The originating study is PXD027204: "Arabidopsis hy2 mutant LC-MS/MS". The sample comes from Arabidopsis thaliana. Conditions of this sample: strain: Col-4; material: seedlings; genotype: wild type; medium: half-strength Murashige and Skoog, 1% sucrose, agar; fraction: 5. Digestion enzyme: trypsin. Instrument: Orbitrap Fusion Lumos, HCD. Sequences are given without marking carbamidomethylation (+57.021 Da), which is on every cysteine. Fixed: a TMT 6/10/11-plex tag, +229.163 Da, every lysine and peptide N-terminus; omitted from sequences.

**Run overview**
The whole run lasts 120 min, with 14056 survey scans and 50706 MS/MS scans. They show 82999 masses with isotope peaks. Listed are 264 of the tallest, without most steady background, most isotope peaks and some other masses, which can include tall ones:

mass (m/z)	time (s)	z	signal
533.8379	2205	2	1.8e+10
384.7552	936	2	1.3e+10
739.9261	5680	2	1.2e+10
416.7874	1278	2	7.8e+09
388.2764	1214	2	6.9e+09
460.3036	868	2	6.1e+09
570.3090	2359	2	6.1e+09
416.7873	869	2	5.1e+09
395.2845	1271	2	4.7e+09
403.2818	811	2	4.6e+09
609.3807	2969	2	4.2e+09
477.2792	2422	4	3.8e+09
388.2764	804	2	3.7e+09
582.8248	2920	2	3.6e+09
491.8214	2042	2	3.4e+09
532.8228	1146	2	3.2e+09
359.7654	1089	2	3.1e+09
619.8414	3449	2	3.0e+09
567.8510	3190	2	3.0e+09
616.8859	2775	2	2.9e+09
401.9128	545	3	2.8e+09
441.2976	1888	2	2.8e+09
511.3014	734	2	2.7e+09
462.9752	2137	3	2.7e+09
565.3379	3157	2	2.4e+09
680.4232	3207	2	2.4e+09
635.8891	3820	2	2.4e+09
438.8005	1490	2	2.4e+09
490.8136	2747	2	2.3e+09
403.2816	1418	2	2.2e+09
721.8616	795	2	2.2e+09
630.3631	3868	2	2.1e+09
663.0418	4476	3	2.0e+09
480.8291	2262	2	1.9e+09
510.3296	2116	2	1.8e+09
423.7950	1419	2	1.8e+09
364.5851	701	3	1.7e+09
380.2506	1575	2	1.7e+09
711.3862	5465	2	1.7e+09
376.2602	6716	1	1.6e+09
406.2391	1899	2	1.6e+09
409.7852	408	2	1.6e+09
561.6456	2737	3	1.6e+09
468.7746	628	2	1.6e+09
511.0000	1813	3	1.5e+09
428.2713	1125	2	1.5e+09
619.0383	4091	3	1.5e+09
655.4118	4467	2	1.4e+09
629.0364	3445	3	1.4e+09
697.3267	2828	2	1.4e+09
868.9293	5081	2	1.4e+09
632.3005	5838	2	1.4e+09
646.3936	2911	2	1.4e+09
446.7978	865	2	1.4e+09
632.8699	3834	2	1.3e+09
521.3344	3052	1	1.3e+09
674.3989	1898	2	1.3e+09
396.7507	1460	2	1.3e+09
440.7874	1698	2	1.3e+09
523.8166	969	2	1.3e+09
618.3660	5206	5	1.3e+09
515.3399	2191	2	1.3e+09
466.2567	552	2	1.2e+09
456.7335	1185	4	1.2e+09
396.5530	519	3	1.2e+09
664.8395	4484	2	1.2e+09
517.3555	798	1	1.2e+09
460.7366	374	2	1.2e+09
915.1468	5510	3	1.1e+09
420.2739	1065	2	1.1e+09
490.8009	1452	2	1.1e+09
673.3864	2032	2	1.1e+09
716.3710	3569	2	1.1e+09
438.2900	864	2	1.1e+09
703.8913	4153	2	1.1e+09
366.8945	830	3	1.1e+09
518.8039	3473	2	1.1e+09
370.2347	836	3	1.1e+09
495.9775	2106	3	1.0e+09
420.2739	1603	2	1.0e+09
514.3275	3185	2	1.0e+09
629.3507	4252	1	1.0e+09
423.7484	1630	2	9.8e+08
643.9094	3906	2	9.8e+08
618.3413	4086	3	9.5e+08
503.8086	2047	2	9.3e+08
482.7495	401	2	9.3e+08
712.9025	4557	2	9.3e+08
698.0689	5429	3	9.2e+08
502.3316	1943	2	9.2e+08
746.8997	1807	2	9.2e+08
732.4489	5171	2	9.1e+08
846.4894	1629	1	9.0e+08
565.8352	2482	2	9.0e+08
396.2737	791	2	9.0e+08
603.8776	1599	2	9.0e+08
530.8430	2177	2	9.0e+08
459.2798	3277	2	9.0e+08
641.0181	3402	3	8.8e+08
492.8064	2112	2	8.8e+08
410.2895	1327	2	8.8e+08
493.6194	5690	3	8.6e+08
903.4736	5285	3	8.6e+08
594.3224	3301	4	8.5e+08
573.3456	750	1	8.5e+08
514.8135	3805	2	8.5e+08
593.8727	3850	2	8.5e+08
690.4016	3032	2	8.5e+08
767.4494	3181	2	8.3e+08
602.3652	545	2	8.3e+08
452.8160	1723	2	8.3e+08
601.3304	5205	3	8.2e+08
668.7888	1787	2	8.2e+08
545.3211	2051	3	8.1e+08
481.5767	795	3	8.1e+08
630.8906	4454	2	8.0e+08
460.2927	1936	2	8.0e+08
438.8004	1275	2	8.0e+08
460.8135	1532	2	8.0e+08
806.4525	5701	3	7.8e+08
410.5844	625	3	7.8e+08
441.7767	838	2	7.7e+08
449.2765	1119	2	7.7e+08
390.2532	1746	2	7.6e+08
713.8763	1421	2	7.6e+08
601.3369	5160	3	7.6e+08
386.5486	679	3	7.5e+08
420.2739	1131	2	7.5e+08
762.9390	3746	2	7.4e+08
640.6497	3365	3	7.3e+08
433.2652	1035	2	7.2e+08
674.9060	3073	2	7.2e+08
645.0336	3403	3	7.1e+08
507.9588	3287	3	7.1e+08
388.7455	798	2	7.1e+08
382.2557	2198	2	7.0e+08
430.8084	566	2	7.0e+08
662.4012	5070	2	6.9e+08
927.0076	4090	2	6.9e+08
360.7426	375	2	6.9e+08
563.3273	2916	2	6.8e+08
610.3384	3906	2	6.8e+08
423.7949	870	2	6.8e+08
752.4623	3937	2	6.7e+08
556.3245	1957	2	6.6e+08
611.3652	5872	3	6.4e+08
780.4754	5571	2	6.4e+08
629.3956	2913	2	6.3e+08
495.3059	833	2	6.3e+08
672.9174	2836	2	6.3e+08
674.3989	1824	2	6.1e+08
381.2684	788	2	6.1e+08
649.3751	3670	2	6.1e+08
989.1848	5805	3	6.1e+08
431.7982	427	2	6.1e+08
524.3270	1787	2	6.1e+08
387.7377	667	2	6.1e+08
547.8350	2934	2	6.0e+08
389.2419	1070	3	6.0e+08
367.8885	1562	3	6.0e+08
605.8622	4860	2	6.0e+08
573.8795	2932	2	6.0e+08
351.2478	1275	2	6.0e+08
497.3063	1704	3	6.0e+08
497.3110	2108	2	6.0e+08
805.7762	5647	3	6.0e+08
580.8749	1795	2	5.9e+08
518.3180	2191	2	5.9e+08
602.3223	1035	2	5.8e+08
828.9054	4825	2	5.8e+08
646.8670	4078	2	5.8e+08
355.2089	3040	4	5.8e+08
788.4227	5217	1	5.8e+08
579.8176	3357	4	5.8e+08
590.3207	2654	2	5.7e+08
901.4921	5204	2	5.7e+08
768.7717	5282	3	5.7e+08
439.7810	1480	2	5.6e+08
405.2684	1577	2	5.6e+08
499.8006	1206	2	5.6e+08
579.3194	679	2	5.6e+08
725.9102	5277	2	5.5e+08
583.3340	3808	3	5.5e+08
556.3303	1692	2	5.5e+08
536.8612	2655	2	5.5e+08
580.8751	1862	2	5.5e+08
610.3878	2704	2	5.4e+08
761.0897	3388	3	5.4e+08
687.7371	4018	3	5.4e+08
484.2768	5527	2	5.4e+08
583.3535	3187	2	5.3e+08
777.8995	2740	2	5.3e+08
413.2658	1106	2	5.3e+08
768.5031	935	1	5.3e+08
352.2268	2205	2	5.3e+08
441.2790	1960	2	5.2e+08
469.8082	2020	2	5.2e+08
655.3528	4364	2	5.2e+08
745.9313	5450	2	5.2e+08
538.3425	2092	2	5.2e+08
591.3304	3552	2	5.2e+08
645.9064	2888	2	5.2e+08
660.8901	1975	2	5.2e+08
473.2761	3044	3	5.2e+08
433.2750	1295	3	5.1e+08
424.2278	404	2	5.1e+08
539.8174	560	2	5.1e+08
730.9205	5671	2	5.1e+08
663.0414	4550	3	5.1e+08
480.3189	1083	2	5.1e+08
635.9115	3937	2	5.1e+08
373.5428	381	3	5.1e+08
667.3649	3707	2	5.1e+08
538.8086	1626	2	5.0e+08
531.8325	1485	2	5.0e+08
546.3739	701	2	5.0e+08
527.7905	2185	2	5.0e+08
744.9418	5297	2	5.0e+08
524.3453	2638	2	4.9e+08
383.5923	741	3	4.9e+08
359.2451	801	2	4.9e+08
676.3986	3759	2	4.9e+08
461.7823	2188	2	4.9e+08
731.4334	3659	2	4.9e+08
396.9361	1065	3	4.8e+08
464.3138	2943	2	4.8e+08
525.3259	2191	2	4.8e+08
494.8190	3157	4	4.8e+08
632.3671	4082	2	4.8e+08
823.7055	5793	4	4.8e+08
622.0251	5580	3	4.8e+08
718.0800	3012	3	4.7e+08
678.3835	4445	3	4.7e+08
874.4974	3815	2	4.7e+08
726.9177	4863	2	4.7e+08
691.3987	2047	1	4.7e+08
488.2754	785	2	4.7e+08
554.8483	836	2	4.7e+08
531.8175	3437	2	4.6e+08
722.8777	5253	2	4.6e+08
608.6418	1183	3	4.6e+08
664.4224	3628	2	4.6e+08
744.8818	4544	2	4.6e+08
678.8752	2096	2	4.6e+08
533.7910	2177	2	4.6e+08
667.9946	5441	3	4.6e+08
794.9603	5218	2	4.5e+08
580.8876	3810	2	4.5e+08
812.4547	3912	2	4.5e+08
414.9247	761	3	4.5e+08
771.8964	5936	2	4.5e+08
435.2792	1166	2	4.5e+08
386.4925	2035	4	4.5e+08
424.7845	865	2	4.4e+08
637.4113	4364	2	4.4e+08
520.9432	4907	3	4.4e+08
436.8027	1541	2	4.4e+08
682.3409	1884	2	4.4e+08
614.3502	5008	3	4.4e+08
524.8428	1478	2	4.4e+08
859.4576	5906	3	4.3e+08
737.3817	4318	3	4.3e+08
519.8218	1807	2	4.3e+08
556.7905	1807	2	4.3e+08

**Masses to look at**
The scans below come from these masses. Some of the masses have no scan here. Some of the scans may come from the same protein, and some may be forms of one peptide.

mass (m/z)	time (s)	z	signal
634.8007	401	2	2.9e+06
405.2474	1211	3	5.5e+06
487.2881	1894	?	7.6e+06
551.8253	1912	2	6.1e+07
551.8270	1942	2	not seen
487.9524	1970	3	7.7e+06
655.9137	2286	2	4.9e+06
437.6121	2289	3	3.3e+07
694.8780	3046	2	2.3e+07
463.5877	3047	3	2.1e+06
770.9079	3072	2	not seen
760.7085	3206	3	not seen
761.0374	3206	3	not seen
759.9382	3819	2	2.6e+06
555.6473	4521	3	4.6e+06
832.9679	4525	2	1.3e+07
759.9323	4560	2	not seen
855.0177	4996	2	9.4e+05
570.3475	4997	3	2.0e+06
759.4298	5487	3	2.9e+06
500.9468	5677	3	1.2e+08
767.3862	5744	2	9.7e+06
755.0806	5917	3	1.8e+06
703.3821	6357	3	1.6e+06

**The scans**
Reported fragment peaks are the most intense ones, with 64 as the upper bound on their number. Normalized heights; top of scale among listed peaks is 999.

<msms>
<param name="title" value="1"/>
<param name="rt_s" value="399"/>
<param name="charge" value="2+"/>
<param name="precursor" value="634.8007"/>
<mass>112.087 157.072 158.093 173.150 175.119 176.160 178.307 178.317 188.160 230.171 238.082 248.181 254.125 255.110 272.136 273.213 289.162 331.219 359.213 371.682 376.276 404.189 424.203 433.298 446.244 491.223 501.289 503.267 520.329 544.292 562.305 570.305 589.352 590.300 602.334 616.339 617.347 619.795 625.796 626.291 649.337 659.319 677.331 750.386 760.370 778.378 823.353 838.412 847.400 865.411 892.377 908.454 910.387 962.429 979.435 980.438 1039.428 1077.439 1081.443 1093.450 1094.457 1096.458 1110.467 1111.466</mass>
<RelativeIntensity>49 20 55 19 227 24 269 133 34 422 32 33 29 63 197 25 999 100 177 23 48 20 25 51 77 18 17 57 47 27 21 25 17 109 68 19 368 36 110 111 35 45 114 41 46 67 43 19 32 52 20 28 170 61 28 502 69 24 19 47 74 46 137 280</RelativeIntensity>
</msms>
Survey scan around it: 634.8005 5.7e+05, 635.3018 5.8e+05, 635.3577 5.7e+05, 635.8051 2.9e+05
Marked peaks:
- 175.12: y(1)
- 289.16: y(2)
- 404.19: y(3)
- 491.22: y(4)
- 823.35: y(8)
- 910.39: y(9)
- 359.21: b(1)
- 446.24: b(2)
- 503.27: b(3)
- 590.30: b(4)
- 677.33: b(5)
- 778.38: b(6)
- 865.41: b(7)
- 980.44: b(8)
- 158.09: y(1)-NH3
- 272.14: y(2)-NH3
- 892.38: y(9)-H2O
- 659.32: b(5)-H2O
- 760.37: b(6)-H2O
- 847.40: b(7)-H2O
- 962.43: b(8)-H2O
- 331.22: a(1)
- 562.31: a(4)
- 649.34: a(5)
- 750.39: a(6)
- 625.80: precursor-H2O^2+
- 626.29: precursor-NH3^2+
- 112.09: imm(R-NH3)
- 230.17: cleaved tag
Top hit: ESGSSTSDNR
Estimated probability: 99%
Protein: Zinc finger CCCH domain-containing protein 25 (At2g29580, Q9ZW36)

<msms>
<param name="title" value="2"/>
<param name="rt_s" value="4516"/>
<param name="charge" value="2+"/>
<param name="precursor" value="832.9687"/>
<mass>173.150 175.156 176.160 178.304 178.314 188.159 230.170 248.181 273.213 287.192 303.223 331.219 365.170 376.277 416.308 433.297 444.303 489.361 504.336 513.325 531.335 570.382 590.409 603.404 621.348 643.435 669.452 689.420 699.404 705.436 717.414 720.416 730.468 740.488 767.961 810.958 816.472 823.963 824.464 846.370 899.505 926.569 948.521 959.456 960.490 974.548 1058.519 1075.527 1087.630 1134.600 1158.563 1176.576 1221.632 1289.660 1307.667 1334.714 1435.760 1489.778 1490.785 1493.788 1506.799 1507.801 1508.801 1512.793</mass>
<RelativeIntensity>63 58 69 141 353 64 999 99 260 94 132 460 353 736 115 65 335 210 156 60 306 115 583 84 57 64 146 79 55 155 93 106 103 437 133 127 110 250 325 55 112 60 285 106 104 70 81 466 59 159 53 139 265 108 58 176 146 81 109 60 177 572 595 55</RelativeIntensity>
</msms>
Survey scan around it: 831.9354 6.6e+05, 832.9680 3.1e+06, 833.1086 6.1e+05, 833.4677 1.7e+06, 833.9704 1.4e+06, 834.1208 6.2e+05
Marked peaks:
- 376.28: y(1)
- 489.36: y(2)
- 590.41: y(3)
- 705.44: y(4)
- 948.52: y(6)
- 1134.60: y(7)
- 1221.63: y(8)
- 1334.71: y(9)
- 331.22: b(1)
- 444.30: b(2)
- 531.34: b(3)
- 717.41: b(4)
- 1075.53: b(7)
- 1176.58: b(8)
- 1289.66: b(9)
- 816.47: y(5)-NH3
- 513.33: b(3)-H2O
- 699.40: b(4)-H2O
- 1158.56: b(8)-H2O
- 303.22: a(1)
- 416.31: a(2)
- 689.42: a(4)
- 823.96: precursor-H2O^2+
- 230.17: cleaved tag
- 824.46: precursor-H2O^2+ 13C
Top hit: TLSWDQDTLK
Estimated probability: 99%
Protein: Glycerol kinase (GLPK, Q9M8L4)

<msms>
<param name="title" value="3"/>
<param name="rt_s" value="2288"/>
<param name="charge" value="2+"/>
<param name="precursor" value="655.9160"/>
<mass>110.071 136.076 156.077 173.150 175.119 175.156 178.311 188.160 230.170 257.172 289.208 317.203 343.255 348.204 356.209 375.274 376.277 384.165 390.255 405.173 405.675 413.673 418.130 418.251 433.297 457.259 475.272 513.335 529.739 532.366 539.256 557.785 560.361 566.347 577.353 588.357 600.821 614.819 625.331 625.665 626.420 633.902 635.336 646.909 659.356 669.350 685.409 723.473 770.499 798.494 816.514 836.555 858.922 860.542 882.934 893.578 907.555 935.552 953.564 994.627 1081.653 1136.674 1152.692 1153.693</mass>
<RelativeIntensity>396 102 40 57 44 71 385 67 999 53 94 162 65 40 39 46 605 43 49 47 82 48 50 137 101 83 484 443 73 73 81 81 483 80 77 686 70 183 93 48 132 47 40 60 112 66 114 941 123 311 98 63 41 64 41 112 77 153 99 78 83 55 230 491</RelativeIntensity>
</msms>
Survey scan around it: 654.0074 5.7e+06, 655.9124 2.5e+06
Marked peaks:
- 376.28: y(1)
- 513.34: y(2)
- 626.42: y(3)
- 723.47: y(4)
- 836.56: y(5)
- 893.58: y(6)
- 994.63: y(7)
- 317.20: b(1)
- 418.25: b(2)
- 475.27: b(3)
- 588.36: b(4)
- 685.41: b(5)
- 798.49: b(6)
- 935.55: b(7)
- 457.26: b(3)-H2O
- 289.21: a(1)
- 390.26: a(2)
- 560.36: a(4)
- 770.50: a(6)
- 907.56: a(7)
- 646.91: precursor-H2O^2+
- 348.20: PLH internal
- 110.07: imm(H)
- 230.17: cleaved tag
Top hit: STGLPLHK
Estimated probability: 99%
Protein: Glycerol kinase (GLPK, Q9M8L4)

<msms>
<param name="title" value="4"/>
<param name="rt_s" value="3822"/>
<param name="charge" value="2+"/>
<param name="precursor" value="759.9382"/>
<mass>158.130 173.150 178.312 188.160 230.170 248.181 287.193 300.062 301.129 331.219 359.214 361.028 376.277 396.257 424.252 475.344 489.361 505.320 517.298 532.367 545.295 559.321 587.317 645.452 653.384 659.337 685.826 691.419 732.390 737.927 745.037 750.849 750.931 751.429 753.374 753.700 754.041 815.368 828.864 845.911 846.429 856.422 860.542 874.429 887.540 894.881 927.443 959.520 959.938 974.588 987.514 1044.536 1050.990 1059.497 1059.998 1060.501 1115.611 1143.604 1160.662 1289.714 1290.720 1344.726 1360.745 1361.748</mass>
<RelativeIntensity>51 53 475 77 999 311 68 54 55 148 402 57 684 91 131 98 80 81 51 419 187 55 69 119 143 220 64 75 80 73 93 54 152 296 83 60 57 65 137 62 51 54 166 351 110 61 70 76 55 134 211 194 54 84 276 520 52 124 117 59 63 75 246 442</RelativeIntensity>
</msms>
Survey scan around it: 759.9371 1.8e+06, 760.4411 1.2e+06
Marked peaks:
- 376.28: y(1)
- 475.34: y(2)
- 532.37: y(3)
- 645.45: y(4)
- 860.54: y(6)
- 974.59: y(7)
- 1160.66: y(8)
- 359.21: b(1)
- 545.30: b(2)
- 659.34: b(3)
- 874.43: b(5)
- 987.51: b(6)
- 1044.54: b(7)
- 1143.60: b(8)
- 856.42: b(5)-H2O
- 331.22: a(1)
- 517.30: a(2)
- 846.43: a(5)
- 959.52: a(6)
- 1115.61: a(8)
- 750.93: precursor-H2O^2+
- 751.43: precursor-NH3^2+
- 301.13: WN internal
- 230.17: cleaved tag
Top hit: EWNTNIGVK
Estimated probability: 99%
Protein: Protein INVOLVED IN DE NOVO 2 (IDN2, Q8VZ79)

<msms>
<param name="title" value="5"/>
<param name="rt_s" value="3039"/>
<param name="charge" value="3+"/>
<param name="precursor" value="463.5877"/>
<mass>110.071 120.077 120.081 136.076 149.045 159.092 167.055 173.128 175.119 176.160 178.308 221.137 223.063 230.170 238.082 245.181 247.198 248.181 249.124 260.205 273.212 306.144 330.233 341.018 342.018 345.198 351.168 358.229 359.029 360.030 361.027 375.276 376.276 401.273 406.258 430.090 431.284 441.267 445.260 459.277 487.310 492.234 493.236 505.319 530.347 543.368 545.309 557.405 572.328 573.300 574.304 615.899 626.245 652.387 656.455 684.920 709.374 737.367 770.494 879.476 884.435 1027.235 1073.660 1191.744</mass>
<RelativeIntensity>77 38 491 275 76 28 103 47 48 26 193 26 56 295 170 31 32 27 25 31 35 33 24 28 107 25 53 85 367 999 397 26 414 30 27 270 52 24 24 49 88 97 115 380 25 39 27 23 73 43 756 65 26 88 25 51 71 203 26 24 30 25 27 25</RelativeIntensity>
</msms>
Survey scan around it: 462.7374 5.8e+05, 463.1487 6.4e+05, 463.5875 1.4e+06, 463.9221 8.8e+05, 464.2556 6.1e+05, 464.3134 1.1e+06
Marked peaks:
- 376.28: y(1)
- 505.32: y(2)
- 652.39: y(3)
- 358.23: b(1)
- 459.28: b(2)
- 574.30: b(3)
- 737.37: b(4)
- 884.44: b(5)
- 487.31: y(2)-H2O
- 441.27: b(2)-H2O
- 330.23: a(1)
- 431.28: a(2)
- 709.37: a(4)
- 120.08: imm(F)
- 136.08: imm(Y)
- 230.17: cleaved tag
Top hit: QTDYFEK
Estimated probability: 98%
Protein: Single-stranded DNA-binding protein WHY1, chloroplastic (WHY1, Q9M9S3)

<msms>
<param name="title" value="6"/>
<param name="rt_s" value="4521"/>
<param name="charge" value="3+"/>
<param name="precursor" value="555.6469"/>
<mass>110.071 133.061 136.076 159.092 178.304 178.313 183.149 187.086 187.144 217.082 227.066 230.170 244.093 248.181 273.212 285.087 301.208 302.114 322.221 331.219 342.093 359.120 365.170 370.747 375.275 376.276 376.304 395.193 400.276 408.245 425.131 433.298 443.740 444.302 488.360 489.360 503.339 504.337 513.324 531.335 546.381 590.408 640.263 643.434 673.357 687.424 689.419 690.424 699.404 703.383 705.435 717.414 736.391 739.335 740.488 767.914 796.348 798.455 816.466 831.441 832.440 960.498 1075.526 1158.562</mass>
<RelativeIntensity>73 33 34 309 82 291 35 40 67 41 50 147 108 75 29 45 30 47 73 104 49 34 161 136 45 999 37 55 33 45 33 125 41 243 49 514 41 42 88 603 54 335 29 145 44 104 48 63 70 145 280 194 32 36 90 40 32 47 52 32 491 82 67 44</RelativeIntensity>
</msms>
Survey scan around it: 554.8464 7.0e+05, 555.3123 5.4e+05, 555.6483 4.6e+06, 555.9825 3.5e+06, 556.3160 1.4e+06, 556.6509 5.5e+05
Same neutral mass as scan 2, in a different charge state and at about the same time. Recurring here: that scan's b(2), b(3), b(4), b(7), y(1), y(2), y(3) and y(4).
Marked peaks:
- 376.28: y(1)
- 489.36: y(2)
- 590.41: y(3)
- 705.44: y(4)
- 331.22: b(1)
- 444.30: b(2)
- 531.34: b(3)
- 717.41: b(4)
- 832.44: b(5)
- 960.50: b(6)
- 1075.53: b(7)
- 687.42: y(4)-H2O
- 816.47: y(5)-NH3
- 408.25: y(5)-H2O^2+
- 513.32: b(3)-H2O
- 699.40: b(4)-H2O
- 1158.56: b(8)-H2O
- 503.34: a(3)
- 689.42: a(4)
- 217.08: DT internal
- 244.09: DQ internal
- 302.11: WD internal
- 359.12: DQD internal
- 159.09: imm(W)
- 230.17: cleaved tag
Top hit: TLSWDQDTLK
Estimated probability: 99%
Protein: Glycerol kinase (GLPK, Q9M8L4)

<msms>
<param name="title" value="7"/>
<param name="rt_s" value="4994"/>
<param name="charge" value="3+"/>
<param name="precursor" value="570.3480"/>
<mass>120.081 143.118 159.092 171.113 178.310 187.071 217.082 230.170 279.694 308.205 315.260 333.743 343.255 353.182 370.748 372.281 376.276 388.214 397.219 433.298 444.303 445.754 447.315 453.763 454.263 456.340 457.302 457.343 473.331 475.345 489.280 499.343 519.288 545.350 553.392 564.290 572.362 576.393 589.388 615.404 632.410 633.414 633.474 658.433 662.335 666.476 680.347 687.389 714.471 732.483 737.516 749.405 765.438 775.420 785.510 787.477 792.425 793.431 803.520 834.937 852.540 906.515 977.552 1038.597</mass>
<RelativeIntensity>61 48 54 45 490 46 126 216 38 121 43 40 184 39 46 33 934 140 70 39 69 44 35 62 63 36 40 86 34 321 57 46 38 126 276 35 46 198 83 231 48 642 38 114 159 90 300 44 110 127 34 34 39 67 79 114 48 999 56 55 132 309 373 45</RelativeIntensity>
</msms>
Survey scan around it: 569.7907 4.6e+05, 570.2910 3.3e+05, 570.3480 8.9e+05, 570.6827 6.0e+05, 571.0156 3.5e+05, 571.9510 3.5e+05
Marked peaks:
- 376.28: y(1)
- 475.35: y(2)
- 576.39: y(3)
- 633.41: y(4)
- 732.48: y(5)
- 803.52: y(6)
- 680.35: b(4)
- 793.43: b(5)
- 906.52: b(6)
- 977.55: b(7)
- 279.69: y(3)-H2O^2+
- 615.40: y(4)-H2O
- 308.21: y(4)-H2O^2+
- 714.47: y(5)-H2O
- 785.51: y(6)-H2O
- 662.34: b(4)-H2O
- 775.42: b(5)-H2O
- 765.44: a(5)
- 143.12: AV-CO internal
- 171.11: AV internal
- 230.17: cleaved tag
Top hit: EYGTLLAVGTVK
Estimated probability: 99%
Protein: Spliceosome-associated protein 130 A (SAP130A, P0DKL4)

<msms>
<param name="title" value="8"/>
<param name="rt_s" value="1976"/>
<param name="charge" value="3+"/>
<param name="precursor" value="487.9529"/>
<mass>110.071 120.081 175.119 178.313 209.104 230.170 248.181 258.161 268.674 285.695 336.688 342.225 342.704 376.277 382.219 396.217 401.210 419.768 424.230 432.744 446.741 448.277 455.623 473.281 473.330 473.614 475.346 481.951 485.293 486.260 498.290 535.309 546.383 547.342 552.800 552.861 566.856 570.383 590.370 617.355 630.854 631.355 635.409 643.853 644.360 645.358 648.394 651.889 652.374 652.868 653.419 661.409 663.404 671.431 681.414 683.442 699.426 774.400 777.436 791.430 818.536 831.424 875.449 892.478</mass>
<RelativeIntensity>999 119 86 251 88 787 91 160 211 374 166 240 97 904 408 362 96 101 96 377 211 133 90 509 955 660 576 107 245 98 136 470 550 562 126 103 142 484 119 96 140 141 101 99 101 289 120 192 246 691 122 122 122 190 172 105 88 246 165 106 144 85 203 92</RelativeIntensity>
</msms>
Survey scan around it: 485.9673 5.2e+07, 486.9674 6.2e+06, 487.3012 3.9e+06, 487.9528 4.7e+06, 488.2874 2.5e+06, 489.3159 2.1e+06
Marked peaks:
- 376.28: y(1)
- 473.33: y(2)
- 570.38: y(3)
- 285.70: y(3)^2+
- 671.43: y(4)
- 258.16: b(2)^2+
- 791.43: b(4)
- 396.22: b(4)^2+
- 892.48: b(5)
- 446.74: b(5)^2+
- 653.42: y(4)-H2O
- 498.29: b(2)-NH3
- 645.36: b(3)-NH3
- 774.40: b(4)-NH3
- 875.45: b(5)-NH3
- 486.26: b(6)-H2O^2+
- 481.95: precursor-H2O^3+
- 120.08: imm(F)
- 230.17: cleaved tag
Top hit: ERFETPPK
Estimated probability: 99%
Protein: Ubiquinone biosynthesis monooxygenase COQ6, mitochondrial (COQ6, A0A5S9XFA2)

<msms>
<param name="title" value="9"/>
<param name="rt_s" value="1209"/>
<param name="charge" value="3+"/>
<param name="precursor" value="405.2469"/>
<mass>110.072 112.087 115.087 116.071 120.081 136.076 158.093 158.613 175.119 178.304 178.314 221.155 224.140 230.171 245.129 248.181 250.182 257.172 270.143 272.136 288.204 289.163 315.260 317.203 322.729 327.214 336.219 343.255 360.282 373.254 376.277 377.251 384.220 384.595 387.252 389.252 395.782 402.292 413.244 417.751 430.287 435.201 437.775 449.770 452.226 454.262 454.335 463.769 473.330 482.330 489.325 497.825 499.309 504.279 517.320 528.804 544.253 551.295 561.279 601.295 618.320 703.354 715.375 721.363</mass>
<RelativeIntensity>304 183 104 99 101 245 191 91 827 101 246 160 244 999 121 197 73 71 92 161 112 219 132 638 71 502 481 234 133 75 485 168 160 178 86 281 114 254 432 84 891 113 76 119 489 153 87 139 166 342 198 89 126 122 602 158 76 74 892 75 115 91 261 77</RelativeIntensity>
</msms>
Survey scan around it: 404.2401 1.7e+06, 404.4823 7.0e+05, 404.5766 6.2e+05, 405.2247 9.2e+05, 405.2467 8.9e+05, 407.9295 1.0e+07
Marked peaks:
- 175.12: y(1)
- 288.20: y(2)
- 389.25: y(3)
- 504.28: y(4)
- 618.32: y(5)
- 715.38: y(6)
- 343.26: b(1)
- 250.18: b(2)^2+
- 413.24: b(5)^2+
- 463.77: b(6)^2+
- 158.09: y(1)-NH3
- 601.30: y(5)-NH3
- 482.33: b(2)-NH3
- 315.26: a(1)
- 112.09: imm(R-NH3)
- 230.17: cleaved tag
Top hit: IRPNDTIR
Estimated probability: 99%
Protein: Zinc finger CCCH domain-containing protein 25 (At2g29580, Q9ZW36)

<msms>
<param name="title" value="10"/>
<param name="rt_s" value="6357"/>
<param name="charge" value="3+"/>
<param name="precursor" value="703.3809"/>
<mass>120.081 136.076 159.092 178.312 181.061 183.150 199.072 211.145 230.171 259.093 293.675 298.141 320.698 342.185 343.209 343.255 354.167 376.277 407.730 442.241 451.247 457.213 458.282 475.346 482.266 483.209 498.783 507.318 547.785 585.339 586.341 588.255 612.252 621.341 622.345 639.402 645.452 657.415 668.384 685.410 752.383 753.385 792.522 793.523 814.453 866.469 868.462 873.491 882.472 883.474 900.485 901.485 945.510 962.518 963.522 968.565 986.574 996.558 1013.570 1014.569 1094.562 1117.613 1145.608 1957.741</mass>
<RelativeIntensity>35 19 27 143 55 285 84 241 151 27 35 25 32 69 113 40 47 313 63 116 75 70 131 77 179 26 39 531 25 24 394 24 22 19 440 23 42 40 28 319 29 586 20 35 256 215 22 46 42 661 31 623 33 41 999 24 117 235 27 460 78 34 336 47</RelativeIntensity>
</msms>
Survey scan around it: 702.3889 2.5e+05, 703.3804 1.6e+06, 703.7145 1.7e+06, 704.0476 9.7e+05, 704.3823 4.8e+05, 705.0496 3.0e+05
Marked peaks:
- 376.28: y(1)
- 507.32: y(2)
- 622.35: y(3)
- 753.39: y(4)
- 866.47: y(5)
- 963.52: y(6)
- 482.27: y(6)^2+
- 1094.56: y(7)
- 547.79: y(7)^2+
- 343.26: b(1)
- 458.28: b(2)
- 586.34: b(3)
- 685.41: b(4)
- 814.45: b(5)
- 901.49: b(6)
- 1014.57: b(7)
- 1145.61: b(8)
- 945.51: y(6)-H2O
- 668.38: b(4)-NH3
- 883.47: b(6)-H2O
- 996.56: b(7)-H2O
- 657.42: a(4)
- 873.49: a(6)
- 986.57: a(7)
- 1117.61: a(8)
- 183.15: PL-CO internal
- 211.15: PL internal
- 342.19: LMP internal
- 457.21: PLMD internal
- 588.26: PLMDM internal
- 230.17: cleaved tag
Top hit: IDQVESLMPLMDMK
Estimated probability: 99%
Protein: Spliceosome-associated protein 130 A (SAP130A, P0DKL4)

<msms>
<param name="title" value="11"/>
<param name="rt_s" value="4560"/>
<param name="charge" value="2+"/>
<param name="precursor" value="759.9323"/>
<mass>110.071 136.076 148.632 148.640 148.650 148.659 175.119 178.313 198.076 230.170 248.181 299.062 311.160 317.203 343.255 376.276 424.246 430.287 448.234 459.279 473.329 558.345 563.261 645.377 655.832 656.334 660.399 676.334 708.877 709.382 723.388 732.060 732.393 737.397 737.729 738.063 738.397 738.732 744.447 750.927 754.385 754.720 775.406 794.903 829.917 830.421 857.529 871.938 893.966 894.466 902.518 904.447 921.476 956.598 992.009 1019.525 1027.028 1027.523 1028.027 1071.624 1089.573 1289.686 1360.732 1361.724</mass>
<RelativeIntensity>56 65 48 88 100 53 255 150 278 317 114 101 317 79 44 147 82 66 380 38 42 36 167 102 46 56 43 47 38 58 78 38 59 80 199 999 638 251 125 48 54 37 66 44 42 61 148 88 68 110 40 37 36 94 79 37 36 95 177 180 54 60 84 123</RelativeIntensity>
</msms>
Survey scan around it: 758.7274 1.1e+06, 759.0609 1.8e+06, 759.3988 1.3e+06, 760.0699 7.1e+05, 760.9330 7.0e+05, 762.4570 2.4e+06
Marked peaks: no ion series assigned
Top hit: unidentified

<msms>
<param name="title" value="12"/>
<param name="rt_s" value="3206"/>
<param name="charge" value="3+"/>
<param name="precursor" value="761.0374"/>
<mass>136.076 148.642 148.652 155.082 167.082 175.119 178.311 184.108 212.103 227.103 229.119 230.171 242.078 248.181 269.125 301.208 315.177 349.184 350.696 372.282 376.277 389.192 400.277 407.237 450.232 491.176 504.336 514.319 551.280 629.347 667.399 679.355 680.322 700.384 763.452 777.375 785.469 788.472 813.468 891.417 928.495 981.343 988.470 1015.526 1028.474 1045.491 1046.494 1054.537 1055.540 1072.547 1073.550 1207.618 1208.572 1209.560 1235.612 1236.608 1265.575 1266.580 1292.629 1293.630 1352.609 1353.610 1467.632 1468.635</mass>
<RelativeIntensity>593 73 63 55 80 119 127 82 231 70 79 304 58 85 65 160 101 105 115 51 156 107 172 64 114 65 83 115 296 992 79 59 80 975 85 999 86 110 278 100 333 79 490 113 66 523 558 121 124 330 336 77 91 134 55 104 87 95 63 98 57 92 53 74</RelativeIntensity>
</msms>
Marked peaks:
- 175.12: y(1)
- 349.18: y(3)
- 450.23: y(4)
- 551.28: y(5)
- 680.32: y(6)
- 777.38: y(7)
- 389.19: y(7)^2+
- 891.42: y(8)
- 988.47: y(9)
- 1045.49: y(10)
- 1265.58: y(12)
- 1352.61: y(13)
- 1467.63: y(14)
- 301.21: b(1)
- 400.28: b(2)
- 514.32: b(3)
- 629.35: b(4)
- 700.38: b(5)
- 813.47: b(6)
- 928.50: b(7)
- 1015.53: b(8)
- 1072.55: b(9)
- 1235.61: b(10)
- 1292.63: b(11)
- 1028.47: y(10)-NH3
- 1054.54: b(9)-H2O
- 372.28: a(2)
- 785.47: a(6)
- 1207.62: a(10)
- 155.08: GP internal
- 184.11: PN-CO internal
- 212.10: PN internal
- 227.10: PE internal
- 229.12: LD internal
- 269.13: GPN internal
- 136.08: imm(Y)
- 230.17: cleaved tag
- 1046.49: y(10) 13C
- 1055.54: b(9)-H2O 13C
- 1073.55: b(9) 13C
- 1236.61: b(10) 13C
- 1266.58: y(12) 13C
- 1293.63: b(11) 13C
- 1353.61: y(13) 13C
- 1468.64: y(14) 13C
Top hit: AVNDALDSGYGPNPETTSSR with an M+1 precursor
Estimated probability: 99%
Protein: Ubiquinone biosynthesis monooxygenase COQ6, mitochondrial (COQ6, A0A5S9XFA2)

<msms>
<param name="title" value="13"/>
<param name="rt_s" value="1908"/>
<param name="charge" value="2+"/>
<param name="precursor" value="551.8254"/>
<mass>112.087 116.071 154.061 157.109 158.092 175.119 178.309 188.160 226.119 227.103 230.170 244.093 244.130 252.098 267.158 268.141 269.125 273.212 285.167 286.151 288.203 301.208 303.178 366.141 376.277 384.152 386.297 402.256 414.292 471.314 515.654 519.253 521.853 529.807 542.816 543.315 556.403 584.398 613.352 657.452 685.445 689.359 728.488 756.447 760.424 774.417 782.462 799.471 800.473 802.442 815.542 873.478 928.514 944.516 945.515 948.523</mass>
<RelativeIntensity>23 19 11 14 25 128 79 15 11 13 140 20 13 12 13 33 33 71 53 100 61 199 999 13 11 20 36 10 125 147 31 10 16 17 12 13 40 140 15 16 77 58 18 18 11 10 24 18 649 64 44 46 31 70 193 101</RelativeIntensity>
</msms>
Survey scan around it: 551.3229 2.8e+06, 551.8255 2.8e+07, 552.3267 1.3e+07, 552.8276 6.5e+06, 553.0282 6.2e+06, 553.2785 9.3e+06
Marked peaks:
- 175.12: y(1)
- 303.18: y(2)
- 519.25: y(4)
- 689.36: y(6)
- 802.44: y(7)
- 301.21: b(1)
- 414.29: b(2)
- 471.31: b(3)
- 584.40: b(4)
- 685.45: b(5)
- 800.47: b(6)
- 157.11: y(1)-H2O
- 158.09: y(1)-NH3
- 285.17: y(2)-H2O
- 286.15: y(2)-NH3
- 782.46: b(6)-H2O
- 273.21: a(1)
- 386.30: a(2)
- 556.40: a(4)
- 657.45: a(5)
- 542.82: precursor-H2O^2+
- 543.32: precursor-NH3^2+
- 244.09: DQ internal
- 112.09: imm(R-NH3)
- 230.17: cleaved tag
Top hit: AIGLTDQR
Estimated probability: 99%
Protein: Glycerol kinase (GLPK, Q9M8L4)

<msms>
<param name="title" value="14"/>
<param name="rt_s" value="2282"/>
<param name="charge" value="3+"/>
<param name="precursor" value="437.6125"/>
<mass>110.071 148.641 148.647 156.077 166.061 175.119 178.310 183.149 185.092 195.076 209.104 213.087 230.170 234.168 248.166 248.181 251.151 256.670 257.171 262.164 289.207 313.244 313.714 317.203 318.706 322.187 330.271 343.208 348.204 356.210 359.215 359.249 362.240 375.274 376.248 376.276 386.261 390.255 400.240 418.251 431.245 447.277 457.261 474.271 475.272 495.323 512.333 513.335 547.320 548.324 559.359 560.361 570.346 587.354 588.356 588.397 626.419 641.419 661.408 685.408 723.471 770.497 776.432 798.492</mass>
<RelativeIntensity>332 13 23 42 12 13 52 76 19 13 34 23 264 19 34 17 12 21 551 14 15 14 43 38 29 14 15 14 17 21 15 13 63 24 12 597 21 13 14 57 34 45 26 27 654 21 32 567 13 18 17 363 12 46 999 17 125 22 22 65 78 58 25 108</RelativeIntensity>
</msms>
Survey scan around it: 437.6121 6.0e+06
The same neutral mass as scan 3, in a different charge state and at about the same time. The peaks in common include scan 3's b(3), b(4), b(5), b(6), y(1), y(2), y(3) and y(4).
Marked peaks:
- 376.28: y(1)
- 513.34: y(2)
- 257.17: y(2)^2+
- 626.42: y(3)
- 313.71: y(3)^2+
- 723.47: y(4)
- 362.24: y(4)^2+
- 317.20: b(1)
- 418.25: b(2)
- 475.27: b(3)
- 588.36: b(4)
- 685.41: b(5)
- 798.49: b(6)
- 359.25: y(1)-NH3
- 495.32: y(2)-H2O
- 400.24: b(2)-H2O
- 457.26: b(3)-H2O
- 570.35: b(4)-H2O
- 289.21: a(1)
- 390.26: a(2)
- 447.28: a(3)
- 560.36: a(4)
- 770.50: a(6)
- 251.15: LH internal
- 348.20: PLH internal
- 110.07: imm(H)
- 230.17: cleaved tag
Top hit: STGLPLHK
Estimated probability: 99%
Protein: Glycerol kinase (GLPK, Q9M8L4)

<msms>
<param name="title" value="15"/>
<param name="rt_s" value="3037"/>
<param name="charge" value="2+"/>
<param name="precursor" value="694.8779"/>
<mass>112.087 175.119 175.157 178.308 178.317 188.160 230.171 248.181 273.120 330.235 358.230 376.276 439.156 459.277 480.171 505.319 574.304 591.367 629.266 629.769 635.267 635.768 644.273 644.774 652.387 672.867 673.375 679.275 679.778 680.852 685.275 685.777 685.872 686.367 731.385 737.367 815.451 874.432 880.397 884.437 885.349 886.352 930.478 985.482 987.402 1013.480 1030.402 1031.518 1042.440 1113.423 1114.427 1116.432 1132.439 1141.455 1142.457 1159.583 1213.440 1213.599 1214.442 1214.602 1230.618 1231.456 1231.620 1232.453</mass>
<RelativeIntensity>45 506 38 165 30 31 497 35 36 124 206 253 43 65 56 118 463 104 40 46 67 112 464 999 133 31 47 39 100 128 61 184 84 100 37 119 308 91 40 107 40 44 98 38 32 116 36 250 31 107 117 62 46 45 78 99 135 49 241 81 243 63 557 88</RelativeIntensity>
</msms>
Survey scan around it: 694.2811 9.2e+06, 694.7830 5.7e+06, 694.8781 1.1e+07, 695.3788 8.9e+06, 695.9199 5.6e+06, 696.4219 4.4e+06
Same neutral mass as scan 5, in a different charge state and at about the same time. The peaks in common include scan 5's b(1), b(2), b(3), b(4), b(5), y(1), y(2) and y(3).
Marked peaks:
- 376.28: y(1)
- 505.32: y(2)
- 652.39: y(3)
- 815.45: y(4)
- 930.48: y(5)
- 1031.52: y(6)
- 358.23: b(1)
- 459.28: b(2)
- 574.30: b(3)
- 737.37: b(4)
- 884.44: b(5)
- 1013.48: b(6)
- 330.24: a(1)
- 985.48: a(6)
- 685.87: precursor-H2O^2+
- 686.37: precursor-NH3^2+
- 230.17: cleaved tag
Top hit: QTDYFEK
Estimated probability: 99%
Protein: Single-stranded DNA-binding protein WHY1, chloroplastic (WHY1, Q9M9S3)

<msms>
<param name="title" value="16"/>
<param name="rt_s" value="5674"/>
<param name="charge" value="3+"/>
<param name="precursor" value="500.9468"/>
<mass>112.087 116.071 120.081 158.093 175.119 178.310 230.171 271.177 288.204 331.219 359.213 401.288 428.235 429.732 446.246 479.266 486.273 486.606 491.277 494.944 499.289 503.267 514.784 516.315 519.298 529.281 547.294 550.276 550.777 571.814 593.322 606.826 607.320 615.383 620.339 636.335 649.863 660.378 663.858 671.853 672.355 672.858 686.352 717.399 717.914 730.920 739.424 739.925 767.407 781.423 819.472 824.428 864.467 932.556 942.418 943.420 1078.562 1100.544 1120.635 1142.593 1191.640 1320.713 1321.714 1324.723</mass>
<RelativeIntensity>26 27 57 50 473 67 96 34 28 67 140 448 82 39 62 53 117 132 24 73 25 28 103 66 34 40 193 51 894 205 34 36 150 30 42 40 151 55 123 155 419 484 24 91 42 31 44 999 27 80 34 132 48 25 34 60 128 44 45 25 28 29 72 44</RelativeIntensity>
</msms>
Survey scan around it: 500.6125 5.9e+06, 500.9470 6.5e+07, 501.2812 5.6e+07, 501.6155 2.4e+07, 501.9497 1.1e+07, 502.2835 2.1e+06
Marked peaks: no ion series assigned
Top hit: unknown

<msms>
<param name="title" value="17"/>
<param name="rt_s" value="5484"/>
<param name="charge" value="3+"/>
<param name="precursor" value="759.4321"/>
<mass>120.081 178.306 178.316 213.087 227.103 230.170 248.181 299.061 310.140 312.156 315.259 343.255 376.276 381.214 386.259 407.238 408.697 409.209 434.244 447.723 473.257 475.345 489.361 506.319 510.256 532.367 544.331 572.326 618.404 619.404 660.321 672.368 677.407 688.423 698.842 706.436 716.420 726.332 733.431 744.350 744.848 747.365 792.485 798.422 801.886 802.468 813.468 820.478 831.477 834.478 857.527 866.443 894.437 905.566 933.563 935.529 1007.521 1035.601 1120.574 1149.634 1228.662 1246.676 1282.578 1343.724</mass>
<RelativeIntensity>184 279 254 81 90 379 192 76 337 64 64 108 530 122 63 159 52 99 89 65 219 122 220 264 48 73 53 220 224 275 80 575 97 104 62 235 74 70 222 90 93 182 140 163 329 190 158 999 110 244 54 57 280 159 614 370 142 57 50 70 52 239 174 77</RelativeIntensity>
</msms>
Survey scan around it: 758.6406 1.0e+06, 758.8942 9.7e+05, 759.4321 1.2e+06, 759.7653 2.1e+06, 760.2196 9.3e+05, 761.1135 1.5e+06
Marked peaks:
- 376.28: y(1)
- 489.36: y(2)
- 618.40: y(3)
- 733.43: y(4)
- 834.48: y(5)
- 935.53: y(6)
- 1246.68: y(9)
- 1343.72: y(10)
- 672.37: y(10)^2+
- 343.26: b(1)
- 506.32: b(2)
- 619.40: b(3)
- 706.44: b(4)
- 820.48: b(5)
- 933.56: b(6)
- 1228.66: y(9)-H2O
- 688.42: b(4)-H2O
- 802.47: b(5)-H2O
- 315.26: a(1)
- 792.49: a(5)
- 905.57: a(6)
- 213.09: PD internal
- 310.14: PPD internal
- 312.16: PDV internal
- 409.21: PPDV internal
- 510.26: PPDVT internal
- 230.17: cleaved tag
Top hit: IYISNLPPDVTTDELK
Estimated probability: 99%
Protein: Transcription initiation factor TFIID subunit 15b (TAF15B, Q94KD0)

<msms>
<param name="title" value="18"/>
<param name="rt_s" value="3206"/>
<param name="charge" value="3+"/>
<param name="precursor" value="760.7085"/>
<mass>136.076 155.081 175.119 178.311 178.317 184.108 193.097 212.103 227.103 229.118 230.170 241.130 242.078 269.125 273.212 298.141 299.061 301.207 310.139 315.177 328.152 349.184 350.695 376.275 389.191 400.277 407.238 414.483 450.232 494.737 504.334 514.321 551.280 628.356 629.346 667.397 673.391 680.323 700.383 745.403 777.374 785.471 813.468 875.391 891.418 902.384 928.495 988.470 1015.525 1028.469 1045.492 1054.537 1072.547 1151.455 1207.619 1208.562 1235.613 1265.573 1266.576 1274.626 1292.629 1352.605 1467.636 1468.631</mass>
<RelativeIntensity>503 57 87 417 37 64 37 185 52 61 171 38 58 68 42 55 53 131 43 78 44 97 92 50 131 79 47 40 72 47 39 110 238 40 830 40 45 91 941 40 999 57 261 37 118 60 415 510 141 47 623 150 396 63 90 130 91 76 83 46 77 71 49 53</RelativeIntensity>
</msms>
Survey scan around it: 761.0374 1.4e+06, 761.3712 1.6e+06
Marked peaks:
- 175.12: y(1)
- 349.18: y(3)
- 450.23: y(4)
- 551.28: y(5)
- 680.32: y(6)
- 777.37: y(7)
- 389.19: y(7)^2+
- 891.42: y(8)
- 988.47: y(9)
- 494.74: y(9)^2+
- 1045.49: y(10)
- 1208.56: y(11)
- 1265.57: y(12)
- 1352.61: y(13)
- 1467.64: y(14)
- 301.21: b(1)
- 400.28: b(2)
- 514.32: b(3)
- 629.35: b(4)
- 700.38: b(5)
- 813.47: b(6)
- 928.50: b(7)
- 1015.53: b(8)
- 1072.55: b(9)
- 1235.61: b(10)
- 1292.63: b(11)
- 1028.47: y(10)-NH3
- 875.39: y(17)-NH3^2+
- 1054.54: b(9)-H2O
- 1274.63: b(11)-H2O
- 273.21: a(1)
- 785.47: a(6)
- 1207.62: a(10)
- 155.08: GP internal
- 184.11: PN-CO internal
- 212.10: PN internal
- 227.10: PE internal
- 229.12: LD internal
- 269.13: GPN internal
- 310.14: PET-H2O internal
- 328.15: PET internal
- 136.08: imm(Y)
- 230.17: cleaved tag
- 1266.58: y(12) 13C
- 1468.63: y(14) 13C
Top hit: AVNDALDSGYGPNPETTSSR
Estimated probability: 90%
Protein: Ubiquinone biosynthesis monooxygenase COQ6, mitochondrial (COQ6, A0A5S9XFA2)

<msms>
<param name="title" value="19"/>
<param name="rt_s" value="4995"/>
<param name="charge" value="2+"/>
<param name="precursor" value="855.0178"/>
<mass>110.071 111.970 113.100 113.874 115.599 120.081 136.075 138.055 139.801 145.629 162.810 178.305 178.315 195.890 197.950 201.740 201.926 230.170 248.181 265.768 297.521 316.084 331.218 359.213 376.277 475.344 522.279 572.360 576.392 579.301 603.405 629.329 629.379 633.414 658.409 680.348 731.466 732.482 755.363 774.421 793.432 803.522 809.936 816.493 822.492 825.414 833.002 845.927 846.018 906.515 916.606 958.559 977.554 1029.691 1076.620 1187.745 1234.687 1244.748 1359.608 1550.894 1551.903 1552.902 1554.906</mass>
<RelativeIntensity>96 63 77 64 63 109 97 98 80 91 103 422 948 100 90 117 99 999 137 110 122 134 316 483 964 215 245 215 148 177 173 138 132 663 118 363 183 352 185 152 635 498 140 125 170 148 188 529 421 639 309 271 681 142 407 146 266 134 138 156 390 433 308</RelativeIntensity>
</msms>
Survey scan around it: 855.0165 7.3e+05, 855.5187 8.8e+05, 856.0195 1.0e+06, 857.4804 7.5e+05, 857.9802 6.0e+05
The same neutral mass as scan 7, in a different charge state and at about the same time. Recurring here: scan 7's b(6), b(7), y(1), y(2), y(3), y(4), y(5) and y(6).
Marked peaks:
- 376.28: y(1)
- 475.34: y(2)
- 576.39: y(3)
- 633.41: y(4)
- 732.48: y(5)
- 803.52: y(6)
- 916.61: y(7)
- 1029.69: y(8)
- 359.21: b(1)
- 522.28: b(2)
- 579.30: b(3)
- 680.35: b(4)
- 793.43: b(5)
- 906.52: b(6)
- 977.55: b(7)
- 1076.62: b(8)
- 1234.69: b(10)
- 331.22: a(1)
- 846.02: precursor-H2O^2+
- 136.08: imm(Y)
- 230.17: cleaved tag
Top hit: EYGTLLAVGTVK
Estimated probability: 99%
Protein: Spliceosome-associated protein 130 A (SAP130A, P0DKL4)

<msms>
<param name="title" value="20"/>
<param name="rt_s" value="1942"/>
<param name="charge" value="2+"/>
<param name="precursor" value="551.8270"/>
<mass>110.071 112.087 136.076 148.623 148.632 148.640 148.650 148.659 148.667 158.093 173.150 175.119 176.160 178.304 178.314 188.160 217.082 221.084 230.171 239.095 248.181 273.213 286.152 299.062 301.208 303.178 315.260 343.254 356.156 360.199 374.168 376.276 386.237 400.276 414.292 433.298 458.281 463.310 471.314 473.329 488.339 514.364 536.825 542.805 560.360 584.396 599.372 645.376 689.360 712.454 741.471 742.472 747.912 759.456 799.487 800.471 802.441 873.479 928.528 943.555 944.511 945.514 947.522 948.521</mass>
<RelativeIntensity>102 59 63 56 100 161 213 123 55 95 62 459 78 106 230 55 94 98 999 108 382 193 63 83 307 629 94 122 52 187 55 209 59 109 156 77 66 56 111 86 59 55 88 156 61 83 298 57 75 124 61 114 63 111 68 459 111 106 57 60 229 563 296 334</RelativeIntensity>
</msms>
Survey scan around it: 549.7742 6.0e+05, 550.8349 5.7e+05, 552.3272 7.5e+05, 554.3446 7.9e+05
Same precursor as scan 13. Shared peaks include that scan's b(2), b(3), b(4), b(6), y(1), y(2), y(6) and y(7).
Marked peaks:
- 175.12: y(1)
- 303.18: y(2)
- 689.36: y(6)
- 802.44: y(7)
- 301.21: b(1)
- 414.29: b(2)
- 471.31: b(3)
- 584.40: b(4)
- 800.47: b(6)
- 928.53: b(7)
- 158.09: y(1)-NH3
- 286.15: y(2)-NH3
- 273.21: a(1)
- 112.09: imm(R-NH3)
- 230.17: cleaved tag
Top hit: AIGLTDQR
Estimated probability: 60%
Could also be: ALGQISER - 35%
Protein: Glycerol kinase (GLPK, Q9M8L4), if the peptide is right

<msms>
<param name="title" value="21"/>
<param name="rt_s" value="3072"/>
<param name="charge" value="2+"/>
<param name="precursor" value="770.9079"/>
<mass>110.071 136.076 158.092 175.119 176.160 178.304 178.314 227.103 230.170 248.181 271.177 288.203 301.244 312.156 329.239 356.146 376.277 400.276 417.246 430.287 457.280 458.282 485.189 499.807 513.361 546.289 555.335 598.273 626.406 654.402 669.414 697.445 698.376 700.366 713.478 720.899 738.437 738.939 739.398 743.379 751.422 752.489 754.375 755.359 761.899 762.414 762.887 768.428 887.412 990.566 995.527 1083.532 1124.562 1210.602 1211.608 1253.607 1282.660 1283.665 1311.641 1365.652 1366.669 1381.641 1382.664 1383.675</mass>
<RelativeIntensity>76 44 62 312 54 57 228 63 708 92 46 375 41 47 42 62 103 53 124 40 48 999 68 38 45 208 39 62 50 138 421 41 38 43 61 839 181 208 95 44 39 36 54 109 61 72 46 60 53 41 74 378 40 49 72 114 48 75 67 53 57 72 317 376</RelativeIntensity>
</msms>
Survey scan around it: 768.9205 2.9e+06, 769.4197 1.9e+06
Marked peaks:
- 175.12: y(1)
- 288.20: y(2)
- 417.25: y(3)
- 546.29: y(4)
- 995.53: b(7)
- 1124.56: b(8)
- 1253.61: b(9)
- 158.09: y(1)-NH3
- 271.18: y(2)-NH3
- 761.90: precursor-H2O^2+
- 230.17: cleaved tag
Top hit: ETSFTSLEELR
Estimated probability: 50%
Protein: Putative receptor-like protein 8 (RLP8, Q9SLI6), if the peptide is right

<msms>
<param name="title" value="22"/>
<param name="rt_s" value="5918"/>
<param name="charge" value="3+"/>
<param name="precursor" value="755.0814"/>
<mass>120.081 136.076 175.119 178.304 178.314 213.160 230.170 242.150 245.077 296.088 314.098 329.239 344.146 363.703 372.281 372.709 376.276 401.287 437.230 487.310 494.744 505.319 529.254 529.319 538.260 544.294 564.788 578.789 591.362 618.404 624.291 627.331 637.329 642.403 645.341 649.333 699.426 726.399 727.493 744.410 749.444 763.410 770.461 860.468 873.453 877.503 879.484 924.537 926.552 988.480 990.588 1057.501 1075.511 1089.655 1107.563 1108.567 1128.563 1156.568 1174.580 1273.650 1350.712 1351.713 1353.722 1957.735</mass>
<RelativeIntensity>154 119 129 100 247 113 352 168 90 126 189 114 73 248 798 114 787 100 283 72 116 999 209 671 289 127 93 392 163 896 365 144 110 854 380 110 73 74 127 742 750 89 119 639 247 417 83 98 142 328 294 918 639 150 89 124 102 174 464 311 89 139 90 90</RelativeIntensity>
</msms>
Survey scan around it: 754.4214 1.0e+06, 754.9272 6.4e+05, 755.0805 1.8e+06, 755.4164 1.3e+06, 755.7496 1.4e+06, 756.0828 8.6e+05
Marked peaks:
- 376.28: y(1)
- 505.32: y(2)
- 618.40: y(3)
- 749.44: y(4)
- 877.50: y(5)
- 990.59: y(6)
- 1089.66: y(7)
- 860.47: y(13)^2+
- 544.29: b(3)
- 645.34: b(4)
- 744.41: b(5)
- 873.45: b(6)
- 988.48: b(7)
- 1075.51: b(8)
- 1174.58: b(9)
- 1273.65: b(10)
- 487.31: y(2)-H2O
- 627.33: b(4)-H2O
- 726.40: b(5)-H2O
- 1057.50: b(8)-H2O
- 1156.57: b(9)-H2O
- 213.16: VL internal
- 242.15: LQ internal
- 245.08: ED internal
- 344.15: VED internal
- 230.17: cleaved tag
Top hit: ENATVEDSVVLQMIEK
Estimated probability: 99%
Protein: Bifunctional dethiobiotin synthetase/7,8-diamino-pelargonic acid aminotransferase, mitochondrial (BIO3-BIO1, B0F481)

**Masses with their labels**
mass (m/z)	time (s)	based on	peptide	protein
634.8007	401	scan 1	ESGSSTSDNR	At2g29580
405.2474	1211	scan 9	IRPNDTIR	At2g29580
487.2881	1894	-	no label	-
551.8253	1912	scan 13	AIGLTDQR	GLPK
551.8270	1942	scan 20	AIGLTDQR (uncertain)	GLPK, if the peptide is right
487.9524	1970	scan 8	ERFETPPK	COQ6
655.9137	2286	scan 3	STGLPLHK	GLPK
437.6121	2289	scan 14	STGLPLHK	GLPK
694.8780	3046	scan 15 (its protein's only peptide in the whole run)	QTDYFEK	WHY1 (rests on one peptide)
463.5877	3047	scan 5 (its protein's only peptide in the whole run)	QTDYFEK	WHY1 (rests on one peptide)
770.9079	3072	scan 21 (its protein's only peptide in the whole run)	ETSFTSLEELR (uncertain)	RLP8, if the peptide is right (rests on one peptide)
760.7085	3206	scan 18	AVNDALDSGYGPNPETTSSR	COQ6
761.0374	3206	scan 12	AVNDALDSGYGPNPETTSSR with an M+1 precursor	COQ6
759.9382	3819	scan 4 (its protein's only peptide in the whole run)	EWNTNIGVK	IDN2 (rests on one peptide)
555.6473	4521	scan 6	TLSWDQDTLK	GLPK
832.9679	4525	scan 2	TLSWDQDTLK	GLPK
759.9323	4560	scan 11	no label	-
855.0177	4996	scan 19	EYGTLLAVGTVK	SAP130A
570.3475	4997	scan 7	EYGTLLAVGTVK	SAP130A
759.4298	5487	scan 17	IYISNLPPDVTTDELK	TAF15B
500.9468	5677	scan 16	no label	-
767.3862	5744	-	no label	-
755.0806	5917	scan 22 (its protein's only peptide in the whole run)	ENATVEDSVVLQMIEK	BIO3-BIO1 (rests on one peptide)
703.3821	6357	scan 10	IDQVESLMPLMDMK	SAP130A

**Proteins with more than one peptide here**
- Scans 1 and 9: 2 peptides of Zinc finger CCCH domain-containing protein 25 (At2g29580, Q9ZW36). These scans cover residues 139-146 and 374-383 of its 483 residues.
- Scans 2, 3, 6, 13 and 14: 3 peptides of Glycerol kinase (GLPK, Q9M8L4). These scans cover residues 82-89, 98-105 and 207-216 of its 522 residues. Scan 20 may belong here too.
- Scans 7, 10 and 19: 2 peptides of Spliceosome-associated protein 130 A (SAP130A, P0DKL4). These scans cover residues 396-409 and 897-908 of its 1214 residues.
- Scans 8, 12 and 18: 2 peptides of Ubiquinone biosynthesis monooxygenase COQ6, mitochondrial (COQ6, A0A5S9XFA2). These scans cover residues 324-343 and 359-366 of its 507 residues.